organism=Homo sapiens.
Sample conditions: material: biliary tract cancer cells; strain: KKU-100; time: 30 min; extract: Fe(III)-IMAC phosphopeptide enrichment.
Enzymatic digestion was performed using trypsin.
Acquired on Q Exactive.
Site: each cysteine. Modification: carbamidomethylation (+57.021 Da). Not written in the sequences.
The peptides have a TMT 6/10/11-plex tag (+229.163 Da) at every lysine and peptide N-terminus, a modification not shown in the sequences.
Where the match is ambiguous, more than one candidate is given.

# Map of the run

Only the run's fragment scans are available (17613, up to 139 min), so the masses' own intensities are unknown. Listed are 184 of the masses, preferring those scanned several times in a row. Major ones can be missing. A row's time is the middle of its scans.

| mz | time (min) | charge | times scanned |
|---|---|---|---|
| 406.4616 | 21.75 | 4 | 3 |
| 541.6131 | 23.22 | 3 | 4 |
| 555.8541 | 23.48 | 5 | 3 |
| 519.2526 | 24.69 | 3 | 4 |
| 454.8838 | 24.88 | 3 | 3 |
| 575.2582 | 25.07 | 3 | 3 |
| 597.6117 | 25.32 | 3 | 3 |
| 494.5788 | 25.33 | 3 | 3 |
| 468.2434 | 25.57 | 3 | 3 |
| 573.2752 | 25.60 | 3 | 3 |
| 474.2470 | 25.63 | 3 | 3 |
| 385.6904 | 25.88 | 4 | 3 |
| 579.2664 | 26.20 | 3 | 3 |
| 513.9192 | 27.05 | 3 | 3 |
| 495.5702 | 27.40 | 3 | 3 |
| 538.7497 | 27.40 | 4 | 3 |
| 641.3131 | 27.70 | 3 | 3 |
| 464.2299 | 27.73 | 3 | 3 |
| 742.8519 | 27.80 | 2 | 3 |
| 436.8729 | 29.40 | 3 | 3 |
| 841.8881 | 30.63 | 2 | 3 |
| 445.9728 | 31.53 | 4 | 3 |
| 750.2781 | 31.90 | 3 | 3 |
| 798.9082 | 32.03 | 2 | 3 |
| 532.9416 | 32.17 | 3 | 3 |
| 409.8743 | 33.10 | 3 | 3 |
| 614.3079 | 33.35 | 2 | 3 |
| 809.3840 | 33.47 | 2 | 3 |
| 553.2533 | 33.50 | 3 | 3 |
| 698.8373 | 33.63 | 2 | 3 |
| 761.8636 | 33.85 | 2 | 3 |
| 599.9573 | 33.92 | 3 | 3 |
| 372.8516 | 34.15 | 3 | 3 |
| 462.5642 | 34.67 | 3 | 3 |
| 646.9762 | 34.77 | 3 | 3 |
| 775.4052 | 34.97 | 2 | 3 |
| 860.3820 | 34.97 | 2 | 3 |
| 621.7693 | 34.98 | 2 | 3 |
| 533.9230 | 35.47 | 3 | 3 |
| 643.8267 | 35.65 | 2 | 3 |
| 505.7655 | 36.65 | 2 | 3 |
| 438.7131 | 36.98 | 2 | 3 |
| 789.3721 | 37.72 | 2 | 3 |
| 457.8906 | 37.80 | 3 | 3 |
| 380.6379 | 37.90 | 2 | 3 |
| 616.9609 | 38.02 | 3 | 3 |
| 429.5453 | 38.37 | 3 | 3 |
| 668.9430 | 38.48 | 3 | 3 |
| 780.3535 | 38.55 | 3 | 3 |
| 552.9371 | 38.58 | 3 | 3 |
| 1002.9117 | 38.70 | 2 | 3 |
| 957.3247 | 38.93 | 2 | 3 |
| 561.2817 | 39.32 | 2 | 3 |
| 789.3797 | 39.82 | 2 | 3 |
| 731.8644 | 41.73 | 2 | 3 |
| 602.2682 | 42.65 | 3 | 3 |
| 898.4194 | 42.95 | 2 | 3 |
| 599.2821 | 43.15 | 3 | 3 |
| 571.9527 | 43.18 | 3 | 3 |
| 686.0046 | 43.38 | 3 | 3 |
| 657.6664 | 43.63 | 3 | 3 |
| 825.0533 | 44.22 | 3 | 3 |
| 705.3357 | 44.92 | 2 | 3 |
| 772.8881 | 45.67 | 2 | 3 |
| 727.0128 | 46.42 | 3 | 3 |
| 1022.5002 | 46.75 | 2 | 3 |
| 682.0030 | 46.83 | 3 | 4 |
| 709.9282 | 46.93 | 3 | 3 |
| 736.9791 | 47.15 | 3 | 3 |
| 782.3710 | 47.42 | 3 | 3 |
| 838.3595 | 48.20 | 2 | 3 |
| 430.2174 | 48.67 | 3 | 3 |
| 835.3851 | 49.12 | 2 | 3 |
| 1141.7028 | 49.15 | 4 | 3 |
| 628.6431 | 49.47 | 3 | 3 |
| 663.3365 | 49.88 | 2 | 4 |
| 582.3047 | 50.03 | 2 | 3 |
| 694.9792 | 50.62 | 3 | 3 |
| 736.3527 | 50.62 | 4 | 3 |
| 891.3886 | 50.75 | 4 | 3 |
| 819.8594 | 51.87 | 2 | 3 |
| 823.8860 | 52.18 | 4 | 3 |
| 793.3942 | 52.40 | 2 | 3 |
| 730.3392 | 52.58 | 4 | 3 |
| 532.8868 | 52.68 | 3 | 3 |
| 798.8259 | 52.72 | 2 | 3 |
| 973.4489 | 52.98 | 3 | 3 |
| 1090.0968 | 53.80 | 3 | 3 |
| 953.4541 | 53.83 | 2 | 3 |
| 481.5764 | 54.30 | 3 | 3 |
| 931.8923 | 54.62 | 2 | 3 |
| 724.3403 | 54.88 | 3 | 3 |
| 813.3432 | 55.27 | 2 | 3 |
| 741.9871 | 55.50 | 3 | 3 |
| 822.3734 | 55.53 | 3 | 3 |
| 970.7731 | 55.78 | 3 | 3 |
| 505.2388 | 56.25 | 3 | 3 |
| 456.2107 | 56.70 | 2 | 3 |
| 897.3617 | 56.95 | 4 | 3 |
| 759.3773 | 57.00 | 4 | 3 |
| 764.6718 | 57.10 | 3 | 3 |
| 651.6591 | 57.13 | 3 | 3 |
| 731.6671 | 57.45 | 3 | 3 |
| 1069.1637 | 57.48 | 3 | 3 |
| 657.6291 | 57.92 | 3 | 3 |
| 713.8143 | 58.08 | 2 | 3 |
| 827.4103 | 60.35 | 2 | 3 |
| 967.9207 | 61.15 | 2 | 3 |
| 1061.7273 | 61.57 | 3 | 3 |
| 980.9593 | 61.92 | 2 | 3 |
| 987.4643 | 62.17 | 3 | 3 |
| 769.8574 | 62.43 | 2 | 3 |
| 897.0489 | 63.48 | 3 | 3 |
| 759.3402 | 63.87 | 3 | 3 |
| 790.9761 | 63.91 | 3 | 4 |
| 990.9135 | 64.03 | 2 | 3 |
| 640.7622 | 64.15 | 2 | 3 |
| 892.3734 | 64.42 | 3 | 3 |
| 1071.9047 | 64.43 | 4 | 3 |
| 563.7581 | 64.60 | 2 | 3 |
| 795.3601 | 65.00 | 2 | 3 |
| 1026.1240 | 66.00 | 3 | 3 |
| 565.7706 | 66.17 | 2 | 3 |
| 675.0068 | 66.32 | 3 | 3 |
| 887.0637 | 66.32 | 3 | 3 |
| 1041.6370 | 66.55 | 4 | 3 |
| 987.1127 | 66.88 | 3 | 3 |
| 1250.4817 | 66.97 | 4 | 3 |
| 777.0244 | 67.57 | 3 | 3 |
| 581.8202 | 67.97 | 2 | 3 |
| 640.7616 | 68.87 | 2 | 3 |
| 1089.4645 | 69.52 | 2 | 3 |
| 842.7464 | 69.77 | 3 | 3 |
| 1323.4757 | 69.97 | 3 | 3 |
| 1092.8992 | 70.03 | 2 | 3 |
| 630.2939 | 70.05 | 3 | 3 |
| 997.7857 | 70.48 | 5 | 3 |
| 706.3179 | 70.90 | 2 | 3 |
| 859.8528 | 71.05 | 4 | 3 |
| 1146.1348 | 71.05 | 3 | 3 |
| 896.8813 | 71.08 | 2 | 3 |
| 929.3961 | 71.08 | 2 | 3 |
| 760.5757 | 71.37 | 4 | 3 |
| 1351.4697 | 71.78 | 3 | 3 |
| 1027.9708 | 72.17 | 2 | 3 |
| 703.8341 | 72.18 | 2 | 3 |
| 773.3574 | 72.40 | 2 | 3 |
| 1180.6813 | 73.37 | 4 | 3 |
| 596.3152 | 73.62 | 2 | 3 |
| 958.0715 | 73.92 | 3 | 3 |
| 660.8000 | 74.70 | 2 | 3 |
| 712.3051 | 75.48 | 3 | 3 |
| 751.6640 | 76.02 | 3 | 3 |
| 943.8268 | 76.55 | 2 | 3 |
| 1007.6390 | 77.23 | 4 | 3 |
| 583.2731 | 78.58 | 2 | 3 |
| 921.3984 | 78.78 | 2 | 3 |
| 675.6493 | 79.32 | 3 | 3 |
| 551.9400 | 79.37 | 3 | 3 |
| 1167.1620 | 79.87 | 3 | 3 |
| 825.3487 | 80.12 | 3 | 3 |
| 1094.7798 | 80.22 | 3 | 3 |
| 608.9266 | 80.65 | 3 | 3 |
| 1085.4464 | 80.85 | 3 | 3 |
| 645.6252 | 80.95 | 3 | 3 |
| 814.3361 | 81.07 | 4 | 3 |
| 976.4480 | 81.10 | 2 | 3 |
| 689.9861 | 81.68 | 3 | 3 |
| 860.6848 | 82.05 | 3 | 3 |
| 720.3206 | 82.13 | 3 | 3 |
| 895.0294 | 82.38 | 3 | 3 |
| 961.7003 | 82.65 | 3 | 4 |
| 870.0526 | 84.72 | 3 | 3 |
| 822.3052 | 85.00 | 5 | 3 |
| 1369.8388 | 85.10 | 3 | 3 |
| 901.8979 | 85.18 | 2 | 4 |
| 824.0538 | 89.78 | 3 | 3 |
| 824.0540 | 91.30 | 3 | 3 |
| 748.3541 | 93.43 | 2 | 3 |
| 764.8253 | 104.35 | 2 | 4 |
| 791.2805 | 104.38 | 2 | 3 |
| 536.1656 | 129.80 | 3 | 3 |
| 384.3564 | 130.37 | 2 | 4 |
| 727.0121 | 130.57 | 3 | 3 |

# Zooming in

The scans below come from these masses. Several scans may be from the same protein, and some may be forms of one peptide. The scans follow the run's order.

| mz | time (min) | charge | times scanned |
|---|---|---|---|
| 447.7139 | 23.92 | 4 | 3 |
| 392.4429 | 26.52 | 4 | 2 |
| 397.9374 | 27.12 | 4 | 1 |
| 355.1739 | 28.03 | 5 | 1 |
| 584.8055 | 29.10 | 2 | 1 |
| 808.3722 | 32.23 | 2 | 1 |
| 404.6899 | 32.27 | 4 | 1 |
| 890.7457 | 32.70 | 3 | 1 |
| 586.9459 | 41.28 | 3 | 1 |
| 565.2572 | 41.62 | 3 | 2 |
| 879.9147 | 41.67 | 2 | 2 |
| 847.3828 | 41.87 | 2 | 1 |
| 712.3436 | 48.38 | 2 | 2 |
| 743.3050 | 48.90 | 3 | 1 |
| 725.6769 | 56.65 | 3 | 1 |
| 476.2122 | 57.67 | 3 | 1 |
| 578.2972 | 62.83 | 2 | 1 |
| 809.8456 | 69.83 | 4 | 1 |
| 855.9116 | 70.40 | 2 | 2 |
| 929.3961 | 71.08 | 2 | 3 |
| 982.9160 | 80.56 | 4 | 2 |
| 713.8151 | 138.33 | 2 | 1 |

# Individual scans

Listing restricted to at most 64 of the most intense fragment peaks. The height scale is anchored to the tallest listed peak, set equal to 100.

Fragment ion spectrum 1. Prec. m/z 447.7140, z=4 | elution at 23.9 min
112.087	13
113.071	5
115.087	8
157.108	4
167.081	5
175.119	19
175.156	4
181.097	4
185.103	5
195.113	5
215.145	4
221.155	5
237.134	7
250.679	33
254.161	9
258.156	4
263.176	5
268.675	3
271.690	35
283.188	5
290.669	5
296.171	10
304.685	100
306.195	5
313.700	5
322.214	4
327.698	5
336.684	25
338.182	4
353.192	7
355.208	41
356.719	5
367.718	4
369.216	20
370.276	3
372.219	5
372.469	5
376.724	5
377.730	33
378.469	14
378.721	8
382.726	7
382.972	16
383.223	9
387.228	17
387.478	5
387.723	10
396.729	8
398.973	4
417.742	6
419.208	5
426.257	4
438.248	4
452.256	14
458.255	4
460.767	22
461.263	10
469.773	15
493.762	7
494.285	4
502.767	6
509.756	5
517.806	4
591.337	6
Best match: RRET[+79.9663]PS[+79.9663]PRPM[+15.9949]R [99%]
Fragment matches:
- y1 +R, 175.119
- y3 +PM[+15.9949], 419.208
- y5^2+ +PR, 336.684
- b2^2+ +RR, 271.690
- y1-18, 157.108
- y2-64, 258.156
- y3-64, 355.208
- y5-64^2+, 304.685
- b2-17^2+, 263.176
- b3-17^2+, 327.698
- b4-98^2+, 377.730
- b5-98^2+, 426.257
- b6-98^2+, 509.756
- R-17 immonium, 112.087

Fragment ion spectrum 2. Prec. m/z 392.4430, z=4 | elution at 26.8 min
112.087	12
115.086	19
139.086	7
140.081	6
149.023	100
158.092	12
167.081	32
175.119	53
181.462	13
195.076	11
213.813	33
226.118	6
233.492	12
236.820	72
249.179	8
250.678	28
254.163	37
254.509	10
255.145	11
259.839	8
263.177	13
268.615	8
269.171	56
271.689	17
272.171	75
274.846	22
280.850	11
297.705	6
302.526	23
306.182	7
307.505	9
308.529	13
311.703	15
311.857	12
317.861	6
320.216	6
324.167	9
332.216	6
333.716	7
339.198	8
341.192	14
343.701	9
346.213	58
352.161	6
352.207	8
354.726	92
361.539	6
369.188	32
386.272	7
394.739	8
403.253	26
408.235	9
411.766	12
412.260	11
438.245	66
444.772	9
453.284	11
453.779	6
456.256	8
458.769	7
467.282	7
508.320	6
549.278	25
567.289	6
Best match: RRPS[+79.9663]PQPS[+79.9663]PR [99%]
Fragment matches:
- y1 +R, 175.119
- y2 +P, 272.171
- y4^2+ +PS[+79.9663], 268.615
- b1 +R, 386.272
- b2^2+ +R, 271.689
- b2^3+, 181.462
- b3^2+ +P, 320.216
- b3^3+, 213.813
- y1-17, 158.092
- y2-18, 254.163
- y2-17, 255.145
- y3-98, 341.192
- y4-98, 438.245
- b2-17^2+, 263.177
- b3-17^2+, 311.703
- b4-98^2+, 354.726
- b5-98^2+, 403.253
- b6-98^2+, 467.282
- R-17 immonium, 112.087

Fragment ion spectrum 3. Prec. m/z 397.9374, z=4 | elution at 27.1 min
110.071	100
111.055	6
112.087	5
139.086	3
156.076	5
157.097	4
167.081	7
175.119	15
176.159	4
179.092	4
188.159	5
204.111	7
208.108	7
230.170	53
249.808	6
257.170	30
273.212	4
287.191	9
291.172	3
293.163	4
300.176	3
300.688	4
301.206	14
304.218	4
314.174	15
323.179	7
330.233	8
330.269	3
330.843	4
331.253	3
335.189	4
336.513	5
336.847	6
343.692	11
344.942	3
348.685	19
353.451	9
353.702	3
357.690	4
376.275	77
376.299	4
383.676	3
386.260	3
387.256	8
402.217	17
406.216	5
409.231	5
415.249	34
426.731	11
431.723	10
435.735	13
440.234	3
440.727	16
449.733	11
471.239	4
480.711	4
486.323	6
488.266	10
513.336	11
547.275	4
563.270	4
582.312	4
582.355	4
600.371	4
Best match: GDS[+79.9663]RS[+79.9663]PSHK [50%] / GDS[+79.9663]RSPS[+79.9663]HK [30%] / GDSRS[+79.9663]PS[+79.9663]HK [20%]
Fragment matches for the leading candidate:
- y1 +K, 376.275
- y2 +H, 513.336
- y2^2+, 257.170
- y3 +S, 600.371
- y3^2+, 300.688
- b1 +G, 287.191
- b2 +D, 402.217
- y3-18, 582.355
- b3-98, 471.239
- b4-98^2+, 314.174
- H immonium, 110.071
- R-17 immonium, 112.087
- whole tag, 230.170

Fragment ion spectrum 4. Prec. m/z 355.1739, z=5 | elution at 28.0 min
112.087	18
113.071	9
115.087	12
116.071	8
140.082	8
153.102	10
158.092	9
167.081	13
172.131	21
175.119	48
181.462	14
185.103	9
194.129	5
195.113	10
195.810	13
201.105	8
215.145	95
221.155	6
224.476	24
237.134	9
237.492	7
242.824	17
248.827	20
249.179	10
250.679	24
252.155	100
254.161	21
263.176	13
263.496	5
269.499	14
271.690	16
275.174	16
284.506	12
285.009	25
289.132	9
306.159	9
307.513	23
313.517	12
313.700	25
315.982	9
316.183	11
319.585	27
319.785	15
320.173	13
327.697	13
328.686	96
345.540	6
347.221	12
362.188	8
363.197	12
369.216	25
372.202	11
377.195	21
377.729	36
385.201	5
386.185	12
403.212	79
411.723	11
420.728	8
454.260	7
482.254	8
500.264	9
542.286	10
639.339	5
Against scan 1, this peptide measures about 15.99 Da lighter. Shared peaks include that scan's b2^2+ and y1. Shifted by that mass, divided by the ion's charge: scan 1's y3 to 403.212, y5^2+ to 328.686.
Best match: RRET[+79.9663]PS[+79.9663]PRPMR [99%]
Fragment matches:
- y1 +R, 175.119
- y2 +M, 306.159
- y3 +P, 403.212
- y5^2+ +PR, 328.686
- b2^2+ +RR, 271.690
- b2^3+, 181.462
- b3^3+ +E, 224.476
- y1-17, 158.092
- y2-17, 289.132
- y3-18, 385.201
- y3-17, 386.185
- y4-17, 542.286
- y5-17, 639.339
- y5-17^2+, 320.173
- y6-98^2+, 363.197
- y7-98^2+, 411.723
- b2-17^2+, 263.176
- b3-17^2+, 327.697
- b4-98^2+, 377.729
- int PRPM, 482.254
- R-17 immonium, 112.087

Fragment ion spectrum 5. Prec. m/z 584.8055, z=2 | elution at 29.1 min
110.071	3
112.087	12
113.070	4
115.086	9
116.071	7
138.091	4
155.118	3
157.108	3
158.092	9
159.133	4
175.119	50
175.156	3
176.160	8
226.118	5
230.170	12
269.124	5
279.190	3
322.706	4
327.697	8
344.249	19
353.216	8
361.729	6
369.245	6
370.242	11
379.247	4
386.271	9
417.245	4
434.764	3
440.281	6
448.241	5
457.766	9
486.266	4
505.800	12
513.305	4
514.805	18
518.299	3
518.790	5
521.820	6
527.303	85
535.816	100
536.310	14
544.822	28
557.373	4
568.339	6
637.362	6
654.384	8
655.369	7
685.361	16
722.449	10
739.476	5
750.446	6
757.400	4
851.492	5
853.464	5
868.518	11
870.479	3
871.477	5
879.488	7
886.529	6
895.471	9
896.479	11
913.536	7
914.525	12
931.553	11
Best match: RAQS[+79.9663]IER [95%]
Fragment matches:
- y1 +R, 175.119
- y3 +IE, 417.245
- b1 +R, 386.271
- y1-18, 157.108
- y1-17, 158.092
- y4-98, 486.266
- y6-98, 685.361
- b2-17, 440.281
- b3-17, 568.339
- b4-98, 654.384
- b4-98^2+, 327.697
- a3, 557.373
- parent-98^2+, 535.816
- R-17 immonium, 112.087
- whole tag, 230.170

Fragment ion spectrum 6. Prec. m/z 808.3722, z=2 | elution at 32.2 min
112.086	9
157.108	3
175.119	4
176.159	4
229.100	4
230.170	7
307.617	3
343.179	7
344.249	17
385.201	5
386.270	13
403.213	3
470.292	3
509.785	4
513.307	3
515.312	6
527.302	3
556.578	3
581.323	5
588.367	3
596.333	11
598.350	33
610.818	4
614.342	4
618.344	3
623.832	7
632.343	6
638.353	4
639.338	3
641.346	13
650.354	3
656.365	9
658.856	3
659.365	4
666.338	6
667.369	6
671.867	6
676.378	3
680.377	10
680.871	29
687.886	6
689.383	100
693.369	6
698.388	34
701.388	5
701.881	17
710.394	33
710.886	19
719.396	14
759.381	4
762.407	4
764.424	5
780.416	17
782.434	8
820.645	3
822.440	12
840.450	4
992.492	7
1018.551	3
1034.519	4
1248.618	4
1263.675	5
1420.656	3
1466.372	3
Best match: RET[+79.9663]PS[+79.9663]PRPMR [90%]
Fragment matches:
- y1 +R, 175.119
- y3 +PM, 403.213
- y5 +PR, 656.365
- b1 +R, 386.270
- b2 +E, 515.312
- y1-18, 157.108
- y3-18, 385.201
- y5-17, 639.338
- y7-98, 822.440
- b3-98, 598.350
- parent-98^2+, 759.381
- R-17 immonium, 112.086
- whole tag, 230.170

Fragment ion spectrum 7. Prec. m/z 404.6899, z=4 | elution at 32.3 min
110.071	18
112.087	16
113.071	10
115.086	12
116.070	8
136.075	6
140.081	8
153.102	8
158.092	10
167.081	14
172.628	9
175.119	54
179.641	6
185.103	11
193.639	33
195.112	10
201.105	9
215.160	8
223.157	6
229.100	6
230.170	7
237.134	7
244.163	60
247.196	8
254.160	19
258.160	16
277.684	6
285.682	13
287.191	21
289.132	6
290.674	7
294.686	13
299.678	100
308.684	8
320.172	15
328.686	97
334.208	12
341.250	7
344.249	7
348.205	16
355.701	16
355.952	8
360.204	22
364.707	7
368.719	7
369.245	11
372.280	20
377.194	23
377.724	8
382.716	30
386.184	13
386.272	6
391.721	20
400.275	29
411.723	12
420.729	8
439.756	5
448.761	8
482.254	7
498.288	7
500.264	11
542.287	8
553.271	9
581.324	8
Relative to scan 4, this peptide measures about 156.10 Da lighter. The peaks in common include that scan's y1 and y5^2+. Shifted by that mass, divided by the ion's charge: scan 4's b2^2+ to 193.639 (b1^2+ here).
Best match: RET[+79.9663]PS[+79.9663]PRPMR [99%]
Fragment matches:
- y1 +R, 175.119
- y5^2+, 328.686
- b1 +R, 386.272
- b1^2+, 193.639
- b2^2+ +E, 258.160
- y1-17, 158.092
- y2-17, 289.132
- y3-17, 386.184
- y4-17, 542.287
- y5-17^2+, 320.172
- y7-98^2+, 411.723
- b2-17, 498.288
- b3-98^2+, 299.678
- b4-98^2+, 348.205
- int PRPM, 482.254
- R-17 immonium, 112.087
- whole tag, 230.170

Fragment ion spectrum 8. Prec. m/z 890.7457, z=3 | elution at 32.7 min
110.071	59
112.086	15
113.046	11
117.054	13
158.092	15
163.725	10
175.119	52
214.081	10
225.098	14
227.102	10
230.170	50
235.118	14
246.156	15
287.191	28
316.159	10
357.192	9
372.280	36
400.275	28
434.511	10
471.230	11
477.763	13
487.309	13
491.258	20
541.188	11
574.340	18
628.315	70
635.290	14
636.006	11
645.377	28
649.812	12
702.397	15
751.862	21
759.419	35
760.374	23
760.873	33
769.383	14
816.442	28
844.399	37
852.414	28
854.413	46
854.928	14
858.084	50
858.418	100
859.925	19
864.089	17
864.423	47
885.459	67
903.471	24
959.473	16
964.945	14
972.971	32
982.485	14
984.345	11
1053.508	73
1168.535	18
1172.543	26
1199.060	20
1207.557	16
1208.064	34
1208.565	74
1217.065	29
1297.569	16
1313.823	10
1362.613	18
Best match: GLSSAGGGS[+79.9663]PHREDAQPEHSASAR [99%]
Fragment matches:
- y1 +R, 175.119
- y2 +A, 246.156
- y5 +SAS, 491.258
- y6 +H, 628.315
- y8 +PE, 854.413
- y10 +AQ, 1053.508
- y11 +D, 1168.535
- y12 +E, 1297.569
- y15^2+ +PHR, 844.399
- b1 +G, 287.191
- b2 +L, 400.275
- b3 +S, 487.309
- b4 +S, 574.340
- b5 +A, 645.377
- b6 +G, 702.397
- b7 +G, 759.419
- b8 +G, 816.442
- y1-17, 158.092
- y3-17, 316.159
- b9-98, 885.459
- b14-98^2+, 760.374
- b16-98^2+, 859.925
- b18-98^2+, 972.971
- a2, 372.280
- parent-98^3+, 858.084
- int HS, 225.098
- int PE, 227.102
- int PH, 235.118
- int PHRED, 635.290
- H immonium, 110.071
- R-17 immonium, 112.086
- whole tag, 230.170
- b14-98^2+ M+1, 760.873
- parent-98^3+ M+1, 858.418

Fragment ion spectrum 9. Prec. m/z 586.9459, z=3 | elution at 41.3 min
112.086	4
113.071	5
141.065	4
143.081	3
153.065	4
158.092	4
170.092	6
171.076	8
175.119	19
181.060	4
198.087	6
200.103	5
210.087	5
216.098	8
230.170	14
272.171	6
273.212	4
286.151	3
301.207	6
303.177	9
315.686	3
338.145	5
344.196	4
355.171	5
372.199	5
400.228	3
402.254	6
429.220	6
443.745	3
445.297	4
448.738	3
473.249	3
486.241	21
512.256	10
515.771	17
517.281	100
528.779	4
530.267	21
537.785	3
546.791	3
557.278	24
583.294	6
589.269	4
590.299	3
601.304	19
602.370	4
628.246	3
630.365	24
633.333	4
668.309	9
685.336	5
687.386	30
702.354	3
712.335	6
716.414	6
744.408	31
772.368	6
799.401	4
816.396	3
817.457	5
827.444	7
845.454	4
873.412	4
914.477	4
Best match: ATDLGGTSQAGTS[+79.9663]QR [90%] / ATDLGGTSQAGT[+79.9663]SQR [5%]
Fragment matches for the leading candidate:
- y1 +R, 175.119
- y2 +Q, 303.177
- y5 +GTS[+79.9663], 628.246
- b1 +A, 301.207
- b2 +T, 402.254
- b3 +D, 517.281
- b4 +L, 630.365
- b5 +G, 687.386
- b6 +G, 744.408
- b7 +T, 845.454
- y1-17, 158.092
- y2-17, 286.151
- y3-98, 372.199
- y4-98, 473.249
- y5-98, 530.267
- y6-98, 601.304
- y8-98, 816.396
- b7-18, 827.444
- b8-18, 914.477
- a1, 273.212
- a4, 602.370
- a6, 716.414
- a7, 817.457
- int SQ-18, 198.087
- int QA, 200.103
- int SQ, 216.098
- R-17 immonium, 112.086
- whole tag, 230.170

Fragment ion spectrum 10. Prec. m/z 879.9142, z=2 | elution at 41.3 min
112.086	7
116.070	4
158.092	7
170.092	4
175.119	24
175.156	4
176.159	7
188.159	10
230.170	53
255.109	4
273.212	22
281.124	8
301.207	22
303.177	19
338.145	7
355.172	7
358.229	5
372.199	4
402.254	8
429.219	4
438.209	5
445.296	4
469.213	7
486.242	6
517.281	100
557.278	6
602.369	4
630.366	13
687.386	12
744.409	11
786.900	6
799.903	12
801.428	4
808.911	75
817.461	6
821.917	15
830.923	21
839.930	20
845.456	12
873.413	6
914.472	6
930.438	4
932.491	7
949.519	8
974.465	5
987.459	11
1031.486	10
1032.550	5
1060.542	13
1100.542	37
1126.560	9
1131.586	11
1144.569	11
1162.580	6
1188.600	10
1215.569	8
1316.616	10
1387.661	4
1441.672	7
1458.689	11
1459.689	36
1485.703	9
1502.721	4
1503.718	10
Same neutral mass as scan 9, at another charge and at about the same time. Recurring here: that scan's b2, b3, b4, b5, b6, b7, y1 and y2.
Best match: ATDLGGTSQAGTS[+79.9663]QR [90%] / ATDLGGTSQAGT[+79.9663]SQR [5%]
Fragment matches for the leading candidate:
- y1 +R, 175.119
- y2 +Q, 303.177
- b1 +A, 301.207
- b2 +T, 402.254
- b3 +D, 517.281
- b4 +L, 630.366
- b5 +G, 687.386
- b6 +G, 744.409
- b7 +T, 845.456
- b8 +S, 932.491
- b9 +Q, 1060.542
- b10 +A, 1131.586
- b11 +G, 1188.600
- y1-17, 158.092
- y3-98, 372.199
- y10-98, 974.465
- y11-98, 1031.486
- y12-98, 1144.569
- b8-18, 914.472
- a1, 273.212
- a4, 602.369
- a7, 817.461
- a9, 1032.550
- parent-98^2+, 830.923
- R-17 immonium, 112.086
- whole tag, 230.170

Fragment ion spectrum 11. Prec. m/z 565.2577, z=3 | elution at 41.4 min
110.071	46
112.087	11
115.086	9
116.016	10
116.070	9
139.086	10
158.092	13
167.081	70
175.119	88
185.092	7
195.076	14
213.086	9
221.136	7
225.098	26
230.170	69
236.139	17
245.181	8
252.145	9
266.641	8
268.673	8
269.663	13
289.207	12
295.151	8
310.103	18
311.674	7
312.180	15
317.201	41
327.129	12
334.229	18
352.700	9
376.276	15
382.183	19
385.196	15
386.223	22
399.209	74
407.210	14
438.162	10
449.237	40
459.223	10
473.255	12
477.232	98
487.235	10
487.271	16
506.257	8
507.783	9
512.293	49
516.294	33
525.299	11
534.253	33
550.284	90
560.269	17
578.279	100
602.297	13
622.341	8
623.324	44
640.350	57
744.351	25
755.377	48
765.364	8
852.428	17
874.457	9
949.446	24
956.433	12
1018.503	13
Best match: SCTPS[+79.9663]PDQISHR [95%] / SCT[+79.9663]PSPDQISHR [5%]
Fragment matches for the leading candidate:
- y1 +R, 175.119
- y2 +H, 312.180
- y3 +S, 399.209
- y4 +I, 512.293
- y5 +Q, 640.350
- y6 +D, 755.377
- y7 +P, 852.428
- b1 +S, 317.201
- b2 +C, 477.232
- b3 +T, 578.279
- y1-17, 158.092
- y2-17, 295.151
- y3-17, 382.183
- y5-18, 622.341
- y5-17, 623.324
- y5-18^2+, 311.674
- y9-98, 1018.503
- b2-18, 459.223
- b3-18, 560.269
- b5-98, 744.351
- b7-98, 956.433
- a1, 289.207
- a2, 449.237
- a3, 550.284
- int PD-28, 185.092
- int PD, 213.086
- int SH, 225.098
- H immonium, 110.071
- R-17 immonium, 112.087
- whole tag, 230.170

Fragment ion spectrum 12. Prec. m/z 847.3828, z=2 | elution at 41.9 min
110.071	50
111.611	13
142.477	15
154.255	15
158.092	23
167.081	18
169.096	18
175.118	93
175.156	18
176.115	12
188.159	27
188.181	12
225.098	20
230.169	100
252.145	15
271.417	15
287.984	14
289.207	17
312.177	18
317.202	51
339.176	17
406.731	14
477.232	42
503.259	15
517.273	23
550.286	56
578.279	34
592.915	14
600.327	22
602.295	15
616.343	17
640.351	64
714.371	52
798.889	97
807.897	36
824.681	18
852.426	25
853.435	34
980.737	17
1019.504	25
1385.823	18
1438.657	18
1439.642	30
Same neutral mass as scan 11, in a different charge state. Recurring here: scan 11's b1, b2, b3, y1, y2, y5 and y7.
Best match: SCTPS[+79.9663]PDQISHR [99%]
Fragment matches:
- y1 +R, 175.118
- y2 +H, 312.177
- y5 +QIS, 640.351
- y7 +PD, 852.426
- b1 +S, 317.202
- b2 +C, 477.232
- b3 +T, 578.279
- y1-17, 158.092
- a1, 289.207
- a3, 550.286
- H immonium, 110.071
- whole tag, 230.169

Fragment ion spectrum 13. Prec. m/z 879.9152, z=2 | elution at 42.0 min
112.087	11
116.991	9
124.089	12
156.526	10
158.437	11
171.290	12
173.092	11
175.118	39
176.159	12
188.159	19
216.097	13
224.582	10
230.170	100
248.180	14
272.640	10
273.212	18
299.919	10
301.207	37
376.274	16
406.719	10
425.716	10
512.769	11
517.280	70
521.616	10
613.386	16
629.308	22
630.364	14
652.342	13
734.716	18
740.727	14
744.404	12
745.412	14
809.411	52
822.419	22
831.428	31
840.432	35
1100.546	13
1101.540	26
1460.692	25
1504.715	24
Best match: ATDLGGTS[+79.9663]QAGTSQR [35%] / ATDLGGT[+79.9663]SQAGTSQR [20%] / ATDLGGTSQAGT[+79.9663]SQR [20%] / ATDLGGTSQAGTS[+79.9663]QR [15%]
Fragment matches for the leading candidate:
- y1 +R, 175.118
- b1 +A, 301.207
- b3 +TD, 517.280
- b4 +L, 630.364
- b6 +GG, 744.404
- a1, 273.212
- int GGT, 216.097
- R-17 immonium, 112.087
- whole tag, 230.170

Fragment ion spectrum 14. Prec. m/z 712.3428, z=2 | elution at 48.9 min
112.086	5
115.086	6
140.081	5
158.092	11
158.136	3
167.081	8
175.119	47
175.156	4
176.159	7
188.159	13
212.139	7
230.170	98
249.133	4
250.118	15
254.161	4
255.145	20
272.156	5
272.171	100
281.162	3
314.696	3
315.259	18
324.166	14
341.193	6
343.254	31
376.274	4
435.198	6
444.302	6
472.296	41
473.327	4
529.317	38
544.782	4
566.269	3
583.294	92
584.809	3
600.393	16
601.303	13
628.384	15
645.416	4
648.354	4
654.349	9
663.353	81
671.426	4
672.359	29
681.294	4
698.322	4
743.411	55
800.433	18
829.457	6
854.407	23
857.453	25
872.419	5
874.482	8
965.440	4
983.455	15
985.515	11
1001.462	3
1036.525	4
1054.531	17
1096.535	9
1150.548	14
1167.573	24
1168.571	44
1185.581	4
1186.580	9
Best match: LEGVDGGQS[+79.9663]PR [99%]
Fragment matches:
- y1 +R, 175.119
- y2 +P, 272.171
- b1 +L, 343.254
- b2 +E, 472.296
- b3 +G, 529.317
- b4 +V, 628.384
- b5 +D, 743.411
- b6 +G, 800.433
- b7 +G, 857.453
- b8 +Q, 985.515
- y1-17, 158.092
- y2-18, 254.161
- y2-17, 255.145
- y3-98, 341.193
- y6-98, 583.294
- y7-98, 698.322
- y9-98, 854.407
- y10-98, 983.455
- b9-98, 1054.531
- a1, 315.259
- a2, 444.302
- a4, 600.393
- a7, 829.457
- parent-98^2+, 663.353
- R-17 immonium, 112.086
- whole tag, 230.170

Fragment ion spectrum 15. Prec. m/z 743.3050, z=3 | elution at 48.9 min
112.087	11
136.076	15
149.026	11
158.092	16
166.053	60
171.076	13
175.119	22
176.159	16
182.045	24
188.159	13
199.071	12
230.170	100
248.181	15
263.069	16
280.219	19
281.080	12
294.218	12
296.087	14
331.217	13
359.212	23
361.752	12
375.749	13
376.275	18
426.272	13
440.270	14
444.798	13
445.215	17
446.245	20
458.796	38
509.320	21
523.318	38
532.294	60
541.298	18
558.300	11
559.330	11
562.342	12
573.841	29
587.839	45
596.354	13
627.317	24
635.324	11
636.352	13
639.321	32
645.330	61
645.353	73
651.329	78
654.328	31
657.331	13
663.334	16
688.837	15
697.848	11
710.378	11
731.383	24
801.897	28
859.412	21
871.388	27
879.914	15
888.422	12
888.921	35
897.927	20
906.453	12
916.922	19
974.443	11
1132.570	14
Best match: KYES[+79.9663]DEDS[+79.9663]LGS[+79.9663]SGR [55%] / KYES[+79.9663]DEDS[+79.9663]LGSS[+79.9663]GR [30%]
Fragment matches for the leading candidate:
- y1 +R, 175.119
- b1^2+ +K, 294.218
- b2^2+ +Y, 375.749
- b3^2+ +E, 440.270
- y1-17, 158.092
- y5-98, 445.215
- y6-98, 558.300
- b5-98^2+, 532.294
- b7-98^2+, 654.328
- R-17 immonium, 112.087
- Y immonium, 136.076
- whole tag, 230.170

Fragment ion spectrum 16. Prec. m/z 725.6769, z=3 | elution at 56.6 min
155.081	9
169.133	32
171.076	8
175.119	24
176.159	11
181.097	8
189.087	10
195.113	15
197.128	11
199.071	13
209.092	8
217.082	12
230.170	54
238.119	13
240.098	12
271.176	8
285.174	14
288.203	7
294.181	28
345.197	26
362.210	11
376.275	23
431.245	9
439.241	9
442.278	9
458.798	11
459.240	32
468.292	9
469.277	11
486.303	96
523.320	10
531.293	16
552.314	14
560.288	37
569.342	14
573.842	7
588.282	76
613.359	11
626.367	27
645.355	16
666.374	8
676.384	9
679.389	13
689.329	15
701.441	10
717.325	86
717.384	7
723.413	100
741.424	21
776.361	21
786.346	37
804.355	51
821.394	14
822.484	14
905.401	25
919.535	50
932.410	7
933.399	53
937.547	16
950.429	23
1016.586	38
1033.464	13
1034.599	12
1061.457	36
Best match: DNEESEQPPVPGT[+79.9663]PTLR [99%]
Fragment matches:
- y1 +R, 175.119
- y2 +L, 288.203
- y4 +PT, 486.303
- y7 +PGT[+79.9663], 821.394
- b1 +D, 345.197
- b2 +N, 459.240
- b3 +E, 588.282
- b4 +E, 717.325
- b5 +S, 804.355
- b6 +E, 933.399
- b7 +Q, 1061.457
- y2-17, 271.176
- y4-18, 468.292
- y4-17, 469.277
- y5-98, 569.342
- y5-98^2+, 285.174
- y6-98, 626.367
- y7-98, 723.413
- y7-98^2+, 362.210
- y8-98, 822.484
- y9-98, 919.535
- y10-98, 1016.586
- b5-18, 786.346
- a2, 431.245
- a3, 560.288
- a4, 689.329
- a5, 776.361
- a6, 905.401
- a7, 1033.464
- int PG, 155.081
- int PV-28, 169.133
- int ES-28, 189.087
- int PP, 195.113
- int PV, 197.128
- int ES-18, 199.071
- int ES, 217.082
- int PPV, 294.181
- whole tag, 230.170

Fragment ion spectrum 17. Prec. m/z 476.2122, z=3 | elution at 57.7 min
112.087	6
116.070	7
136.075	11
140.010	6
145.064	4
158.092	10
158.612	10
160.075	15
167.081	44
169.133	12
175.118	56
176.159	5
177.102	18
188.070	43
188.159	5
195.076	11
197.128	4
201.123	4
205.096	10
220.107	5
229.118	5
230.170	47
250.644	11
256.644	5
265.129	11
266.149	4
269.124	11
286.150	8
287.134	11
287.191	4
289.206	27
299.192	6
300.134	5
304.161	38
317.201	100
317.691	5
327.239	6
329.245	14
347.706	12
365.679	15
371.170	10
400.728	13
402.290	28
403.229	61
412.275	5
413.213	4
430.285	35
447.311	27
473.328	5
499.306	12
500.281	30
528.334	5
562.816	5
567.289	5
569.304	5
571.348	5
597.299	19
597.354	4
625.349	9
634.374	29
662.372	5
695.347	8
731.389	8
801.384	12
Best match: SLS[+79.9663]YS[+79.9663]PVER [90%] / SLSY[+79.9663]S[+79.9663]PVER [5%]
Fragment matches for the leading candidate:
- y1 +R, 175.118
- y2 +E, 304.161
- y3 +V, 403.229
- y4 +P, 500.281
- y4^2+, 250.644
- b1 +S, 317.201
- b2 +L, 430.285
- y1-17, 158.092
- y2-18, 286.150
- y2-17, 287.134
- y5-98, 569.304
- b2-18, 412.275
- b3-98, 499.306
- b4-98, 662.372
- a1, 289.206
- a2, 402.290
- int PV-28, 169.133
- int PV, 197.128
- int VE-28, 201.123
- int VE, 229.118
- R-17 immonium, 112.087
- Y immonium, 136.075
- whole tag, 230.170

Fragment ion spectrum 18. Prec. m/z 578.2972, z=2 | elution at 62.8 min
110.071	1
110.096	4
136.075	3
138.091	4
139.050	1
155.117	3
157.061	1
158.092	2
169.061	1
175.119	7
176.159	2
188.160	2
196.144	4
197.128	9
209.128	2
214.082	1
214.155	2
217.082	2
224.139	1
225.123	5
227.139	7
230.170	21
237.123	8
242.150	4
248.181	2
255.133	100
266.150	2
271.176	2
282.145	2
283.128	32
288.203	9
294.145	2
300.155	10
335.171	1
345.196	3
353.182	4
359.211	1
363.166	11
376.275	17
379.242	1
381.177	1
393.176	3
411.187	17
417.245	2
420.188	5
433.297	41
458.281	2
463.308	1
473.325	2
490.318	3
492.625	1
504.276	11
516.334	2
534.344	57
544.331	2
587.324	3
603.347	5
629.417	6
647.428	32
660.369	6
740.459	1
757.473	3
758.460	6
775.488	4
Best match: unidentified

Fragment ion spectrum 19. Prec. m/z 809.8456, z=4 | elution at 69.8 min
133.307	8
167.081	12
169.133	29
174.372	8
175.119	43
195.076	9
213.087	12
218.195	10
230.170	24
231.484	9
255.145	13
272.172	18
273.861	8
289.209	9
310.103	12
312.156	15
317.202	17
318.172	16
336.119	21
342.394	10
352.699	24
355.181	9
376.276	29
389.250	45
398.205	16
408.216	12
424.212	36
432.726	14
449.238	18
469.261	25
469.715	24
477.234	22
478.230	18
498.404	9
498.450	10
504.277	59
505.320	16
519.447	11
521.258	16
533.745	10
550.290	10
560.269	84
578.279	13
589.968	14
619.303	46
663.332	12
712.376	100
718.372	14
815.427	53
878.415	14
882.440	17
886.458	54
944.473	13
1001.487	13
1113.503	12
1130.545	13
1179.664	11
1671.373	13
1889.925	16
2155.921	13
Best match: SCT[+79.9663]PS[+79.9663]PDQIS[+79.9663]HRASLEDAPVDDLTR [40%] / SCT[+79.9663]PS[+79.9663]PDQISHRAS[+79.9663]LEDAPVDDLTR [35%] / SCTPS[+79.9663]PDQIS[+79.9663]HRAS[+79.9663]LEDAPVDDLTR [20%]
Fragment matches for the leading candidate:
- y1 +R, 175.119
- y3 +LT, 389.250
- y4 +D, 504.277
- y5 +D, 619.303
- y6 +V, 718.372
- y7 +P, 815.427
- y7^2+, 408.216
- y8 +A, 886.458
- y9 +D, 1001.487
- y10 +E, 1130.545
- b1 +S, 317.202
- b2 +C, 477.234
- y10-17, 1113.503
- y16-98^2+, 882.440
- b3-98, 560.269
- a1, 289.209
- a2, 449.238
- int PD, 213.087
- int PVD, 312.156
- whole tag, 230.170

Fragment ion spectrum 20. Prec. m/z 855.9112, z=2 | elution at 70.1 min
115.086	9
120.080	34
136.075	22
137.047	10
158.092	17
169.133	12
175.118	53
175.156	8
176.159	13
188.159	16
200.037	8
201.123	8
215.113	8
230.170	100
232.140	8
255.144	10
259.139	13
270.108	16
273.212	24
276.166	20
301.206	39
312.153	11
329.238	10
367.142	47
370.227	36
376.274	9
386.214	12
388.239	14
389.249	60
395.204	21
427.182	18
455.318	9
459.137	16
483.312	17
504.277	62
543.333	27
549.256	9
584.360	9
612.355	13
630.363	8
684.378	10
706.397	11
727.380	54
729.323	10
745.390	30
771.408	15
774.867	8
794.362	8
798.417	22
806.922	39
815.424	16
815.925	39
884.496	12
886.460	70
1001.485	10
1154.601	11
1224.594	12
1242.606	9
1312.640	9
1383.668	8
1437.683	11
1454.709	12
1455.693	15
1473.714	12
Best match: AS[+79.9663]LEDAPVDDLTR [99%]
Fragment matches:
- y1 +R, 175.118
- y2 +T, 276.166
- y3 +L, 389.249
- y4 +D, 504.277
- y7 +PVD, 815.424
- y8 +A, 886.460
- y9 +D, 1001.485
- b1 +A, 301.206
- y1-17, 158.092
- y2-17, 259.139
- y12-98, 1312.640
- b2-98, 370.227
- b3-98, 483.312
- b4-98, 612.355
- b5-98, 727.380
- b6-98, 798.417
- b10-98, 1224.594
- a1, 273.212
- parent-98^2+, 806.922
- int PVD, 312.153
- int PVDD, 427.182
- whole tag, 230.170

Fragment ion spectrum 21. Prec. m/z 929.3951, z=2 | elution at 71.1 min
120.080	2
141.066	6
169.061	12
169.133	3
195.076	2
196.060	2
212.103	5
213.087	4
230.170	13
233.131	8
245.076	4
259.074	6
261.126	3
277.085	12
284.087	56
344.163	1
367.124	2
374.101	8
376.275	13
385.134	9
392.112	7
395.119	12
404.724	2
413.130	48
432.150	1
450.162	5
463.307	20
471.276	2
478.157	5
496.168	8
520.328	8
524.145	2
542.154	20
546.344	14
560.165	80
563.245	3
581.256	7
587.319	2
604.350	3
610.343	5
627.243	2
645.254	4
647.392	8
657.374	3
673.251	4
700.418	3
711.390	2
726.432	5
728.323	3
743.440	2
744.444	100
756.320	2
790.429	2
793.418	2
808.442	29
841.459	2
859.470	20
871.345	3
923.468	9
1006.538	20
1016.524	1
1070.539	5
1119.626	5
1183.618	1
Best match: unassigned

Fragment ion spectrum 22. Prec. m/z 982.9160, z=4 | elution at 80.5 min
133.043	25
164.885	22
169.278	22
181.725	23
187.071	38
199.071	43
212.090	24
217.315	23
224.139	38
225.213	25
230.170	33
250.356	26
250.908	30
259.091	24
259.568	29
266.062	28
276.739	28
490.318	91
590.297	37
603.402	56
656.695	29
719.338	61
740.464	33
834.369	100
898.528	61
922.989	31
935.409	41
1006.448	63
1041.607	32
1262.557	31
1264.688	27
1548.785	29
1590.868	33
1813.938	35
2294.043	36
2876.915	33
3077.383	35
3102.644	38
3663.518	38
Best match: DGSTEDTASS[+79.9663]LCGEEDT[+79.9663]EDEELEAAASHLNK [40%] / DGSTEDTAS[+79.9663]S[+79.9663]LCGEEDTEDEELEAAASHLNK [30%] / DGSTEDTAS[+79.9663]SLCGEEDT[+79.9663]EDEELEAAASHLNK [15%]
Fragment matches for the leading candidate:
- y2 +NK, 490.318
- y3 +L, 603.402
- y4 +H, 740.464
- y6 +AS, 898.528
- b4, 590.297
- b5 +E, 719.338
- b6 +D, 834.369
- b7 +T, 935.409
- b8 +A, 1006.448
- C(cam) immonium, 133.043
- whole tag, 230.170

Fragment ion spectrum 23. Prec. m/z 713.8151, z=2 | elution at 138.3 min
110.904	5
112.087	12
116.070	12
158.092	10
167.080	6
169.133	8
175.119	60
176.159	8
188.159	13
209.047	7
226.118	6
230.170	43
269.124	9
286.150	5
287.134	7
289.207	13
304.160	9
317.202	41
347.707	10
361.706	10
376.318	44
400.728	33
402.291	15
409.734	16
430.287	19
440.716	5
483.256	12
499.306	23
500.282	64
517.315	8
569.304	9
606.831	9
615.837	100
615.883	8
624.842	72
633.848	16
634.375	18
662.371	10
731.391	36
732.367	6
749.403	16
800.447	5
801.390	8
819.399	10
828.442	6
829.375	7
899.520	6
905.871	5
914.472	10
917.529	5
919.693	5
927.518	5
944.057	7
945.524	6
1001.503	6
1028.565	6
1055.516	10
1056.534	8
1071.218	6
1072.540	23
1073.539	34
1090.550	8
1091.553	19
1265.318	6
The same neutral mass as scan 17, in a different charge state, but 81 min later. Recurring here: that scan's b1, b2, y1, y2 and y4.
Best match: SLS[+79.9663]YS[+79.9663]PVER [98%]
Fragment matches:
- y1 +R, 175.119
- y2 +E, 304.160
- y4 +PV, 500.282
- b1 +S, 317.202
- b2 +L, 430.287
- y1-17, 158.092
- y2-18, 286.150
- y2-17, 287.134
- y4-17, 483.256
- y5-98, 569.304
- y6-98, 732.367
- b3-98, 499.306
- b4-98, 662.371
- b5-98, 829.375
- a1, 289.207
- a2, 402.291
- R-17 immonium, 112.087
- whole tag, 230.170

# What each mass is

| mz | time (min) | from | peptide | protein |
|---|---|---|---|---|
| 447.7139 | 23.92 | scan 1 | RRET[+79.9663]PS[+79.9663]PRPM[+15.9949]R | SRRM2 |
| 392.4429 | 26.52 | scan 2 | RRPS[+79.9663]PQPS[+79.9663]PR | SRRM2 |
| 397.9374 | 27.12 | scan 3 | GDS[+79.9663]RS[+79.9663]PSHK (site uncertain) | SRRM2 |
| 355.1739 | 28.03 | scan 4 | RRET[+79.9663]PS[+79.9663]PRPMR | SRRM2 |
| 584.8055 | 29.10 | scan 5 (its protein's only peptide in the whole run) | RAQS[+79.9663]IER | EI24 (rests on one peptide) |
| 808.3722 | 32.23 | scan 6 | RET[+79.9663]PS[+79.9663]PRPMR | SRRM2 |
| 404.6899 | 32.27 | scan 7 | RET[+79.9663]PS[+79.9663]PRPMR | SRRM2 |
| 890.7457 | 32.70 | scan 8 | GLSSAGGGS[+79.9663]PHREDAQPEHSASAR | BRF1 |
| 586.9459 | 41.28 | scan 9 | ATDLGGTSQAGTS[+79.9663]QR (site uncertain) | ZC3HAV1 |
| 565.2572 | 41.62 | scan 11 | SCTPS[+79.9663]PDQISHR (site uncertain) | ZC3HAV1 |
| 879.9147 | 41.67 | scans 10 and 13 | ATDLGGTSQAGTS[+79.9663]QR (site uncertain) | ZC3HAV1 |
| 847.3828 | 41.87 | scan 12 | SCTPS[+79.9663]PDQISHR | ZC3HAV1 |
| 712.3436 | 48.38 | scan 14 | LEGVDGGQS[+79.9663]PR | EEF2K |
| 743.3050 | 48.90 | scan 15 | KYES[+79.9663]DEDS[+79.9663]LGS[+79.9663]SGR (site uncertain) | EEF2K |
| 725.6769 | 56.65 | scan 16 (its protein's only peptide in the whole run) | DNEESEQPPVPGT[+79.9663]PTLR | ABCC4 (rests on one peptide) |
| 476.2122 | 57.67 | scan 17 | SLS[+79.9663]YS[+79.9663]PVER (site uncertain) | SRRM2 |
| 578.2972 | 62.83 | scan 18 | unlabelled | - |
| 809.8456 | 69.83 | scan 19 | SCT[+79.9663]PS[+79.9663]PDQIS[+79.9663]HRASLEDAPVDDLTR (site uncertain) | ZC3HAV1 |
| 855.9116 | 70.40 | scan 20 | AS[+79.9663]LEDAPVDDLTR | ZC3HAV1 |
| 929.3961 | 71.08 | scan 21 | unlabelled | - |
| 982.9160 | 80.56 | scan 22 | DGSTEDTASS[+79.9663]LCGEEDT[+79.9663]EDEELEAAASHLNK (site uncertain) | BRF1 |
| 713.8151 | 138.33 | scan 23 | SLS[+79.9663]YS[+79.9663]PVER | SRRM2 |

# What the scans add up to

- Scans 1, 2, 3, 4, 6, 7, 17 and 23: 5 peptides of Serine/arginine repetitive matrix protein 2 (SRRM2, Q9UQ35). These scans cover residues 2690-2708, 2725-2733 and 2735-2745 of its 2752 residues.
- Scans 8 and 22: 2 peptides of Transcription factor IIIB 90 kDa subunit (BRF1, Q92994). These scans cover residues 349-379 and 545-568 of its 677 residues.
- Scans 9, 10, 11, 12, 13, 19 and 20: 4 peptides of Zinc finger CCCH-type antiviral protein 1 (ZC3HAV1, Q7Z2W4). These scans cover residues 271-295 and 315-329 of its 902 residues.
- Scans 14 and 15: 2 peptides of Eukaryotic elongation factor 2 kinase (EEF2K, O00418). These scans cover residues 10-20 and 467-480 of its 725 residues.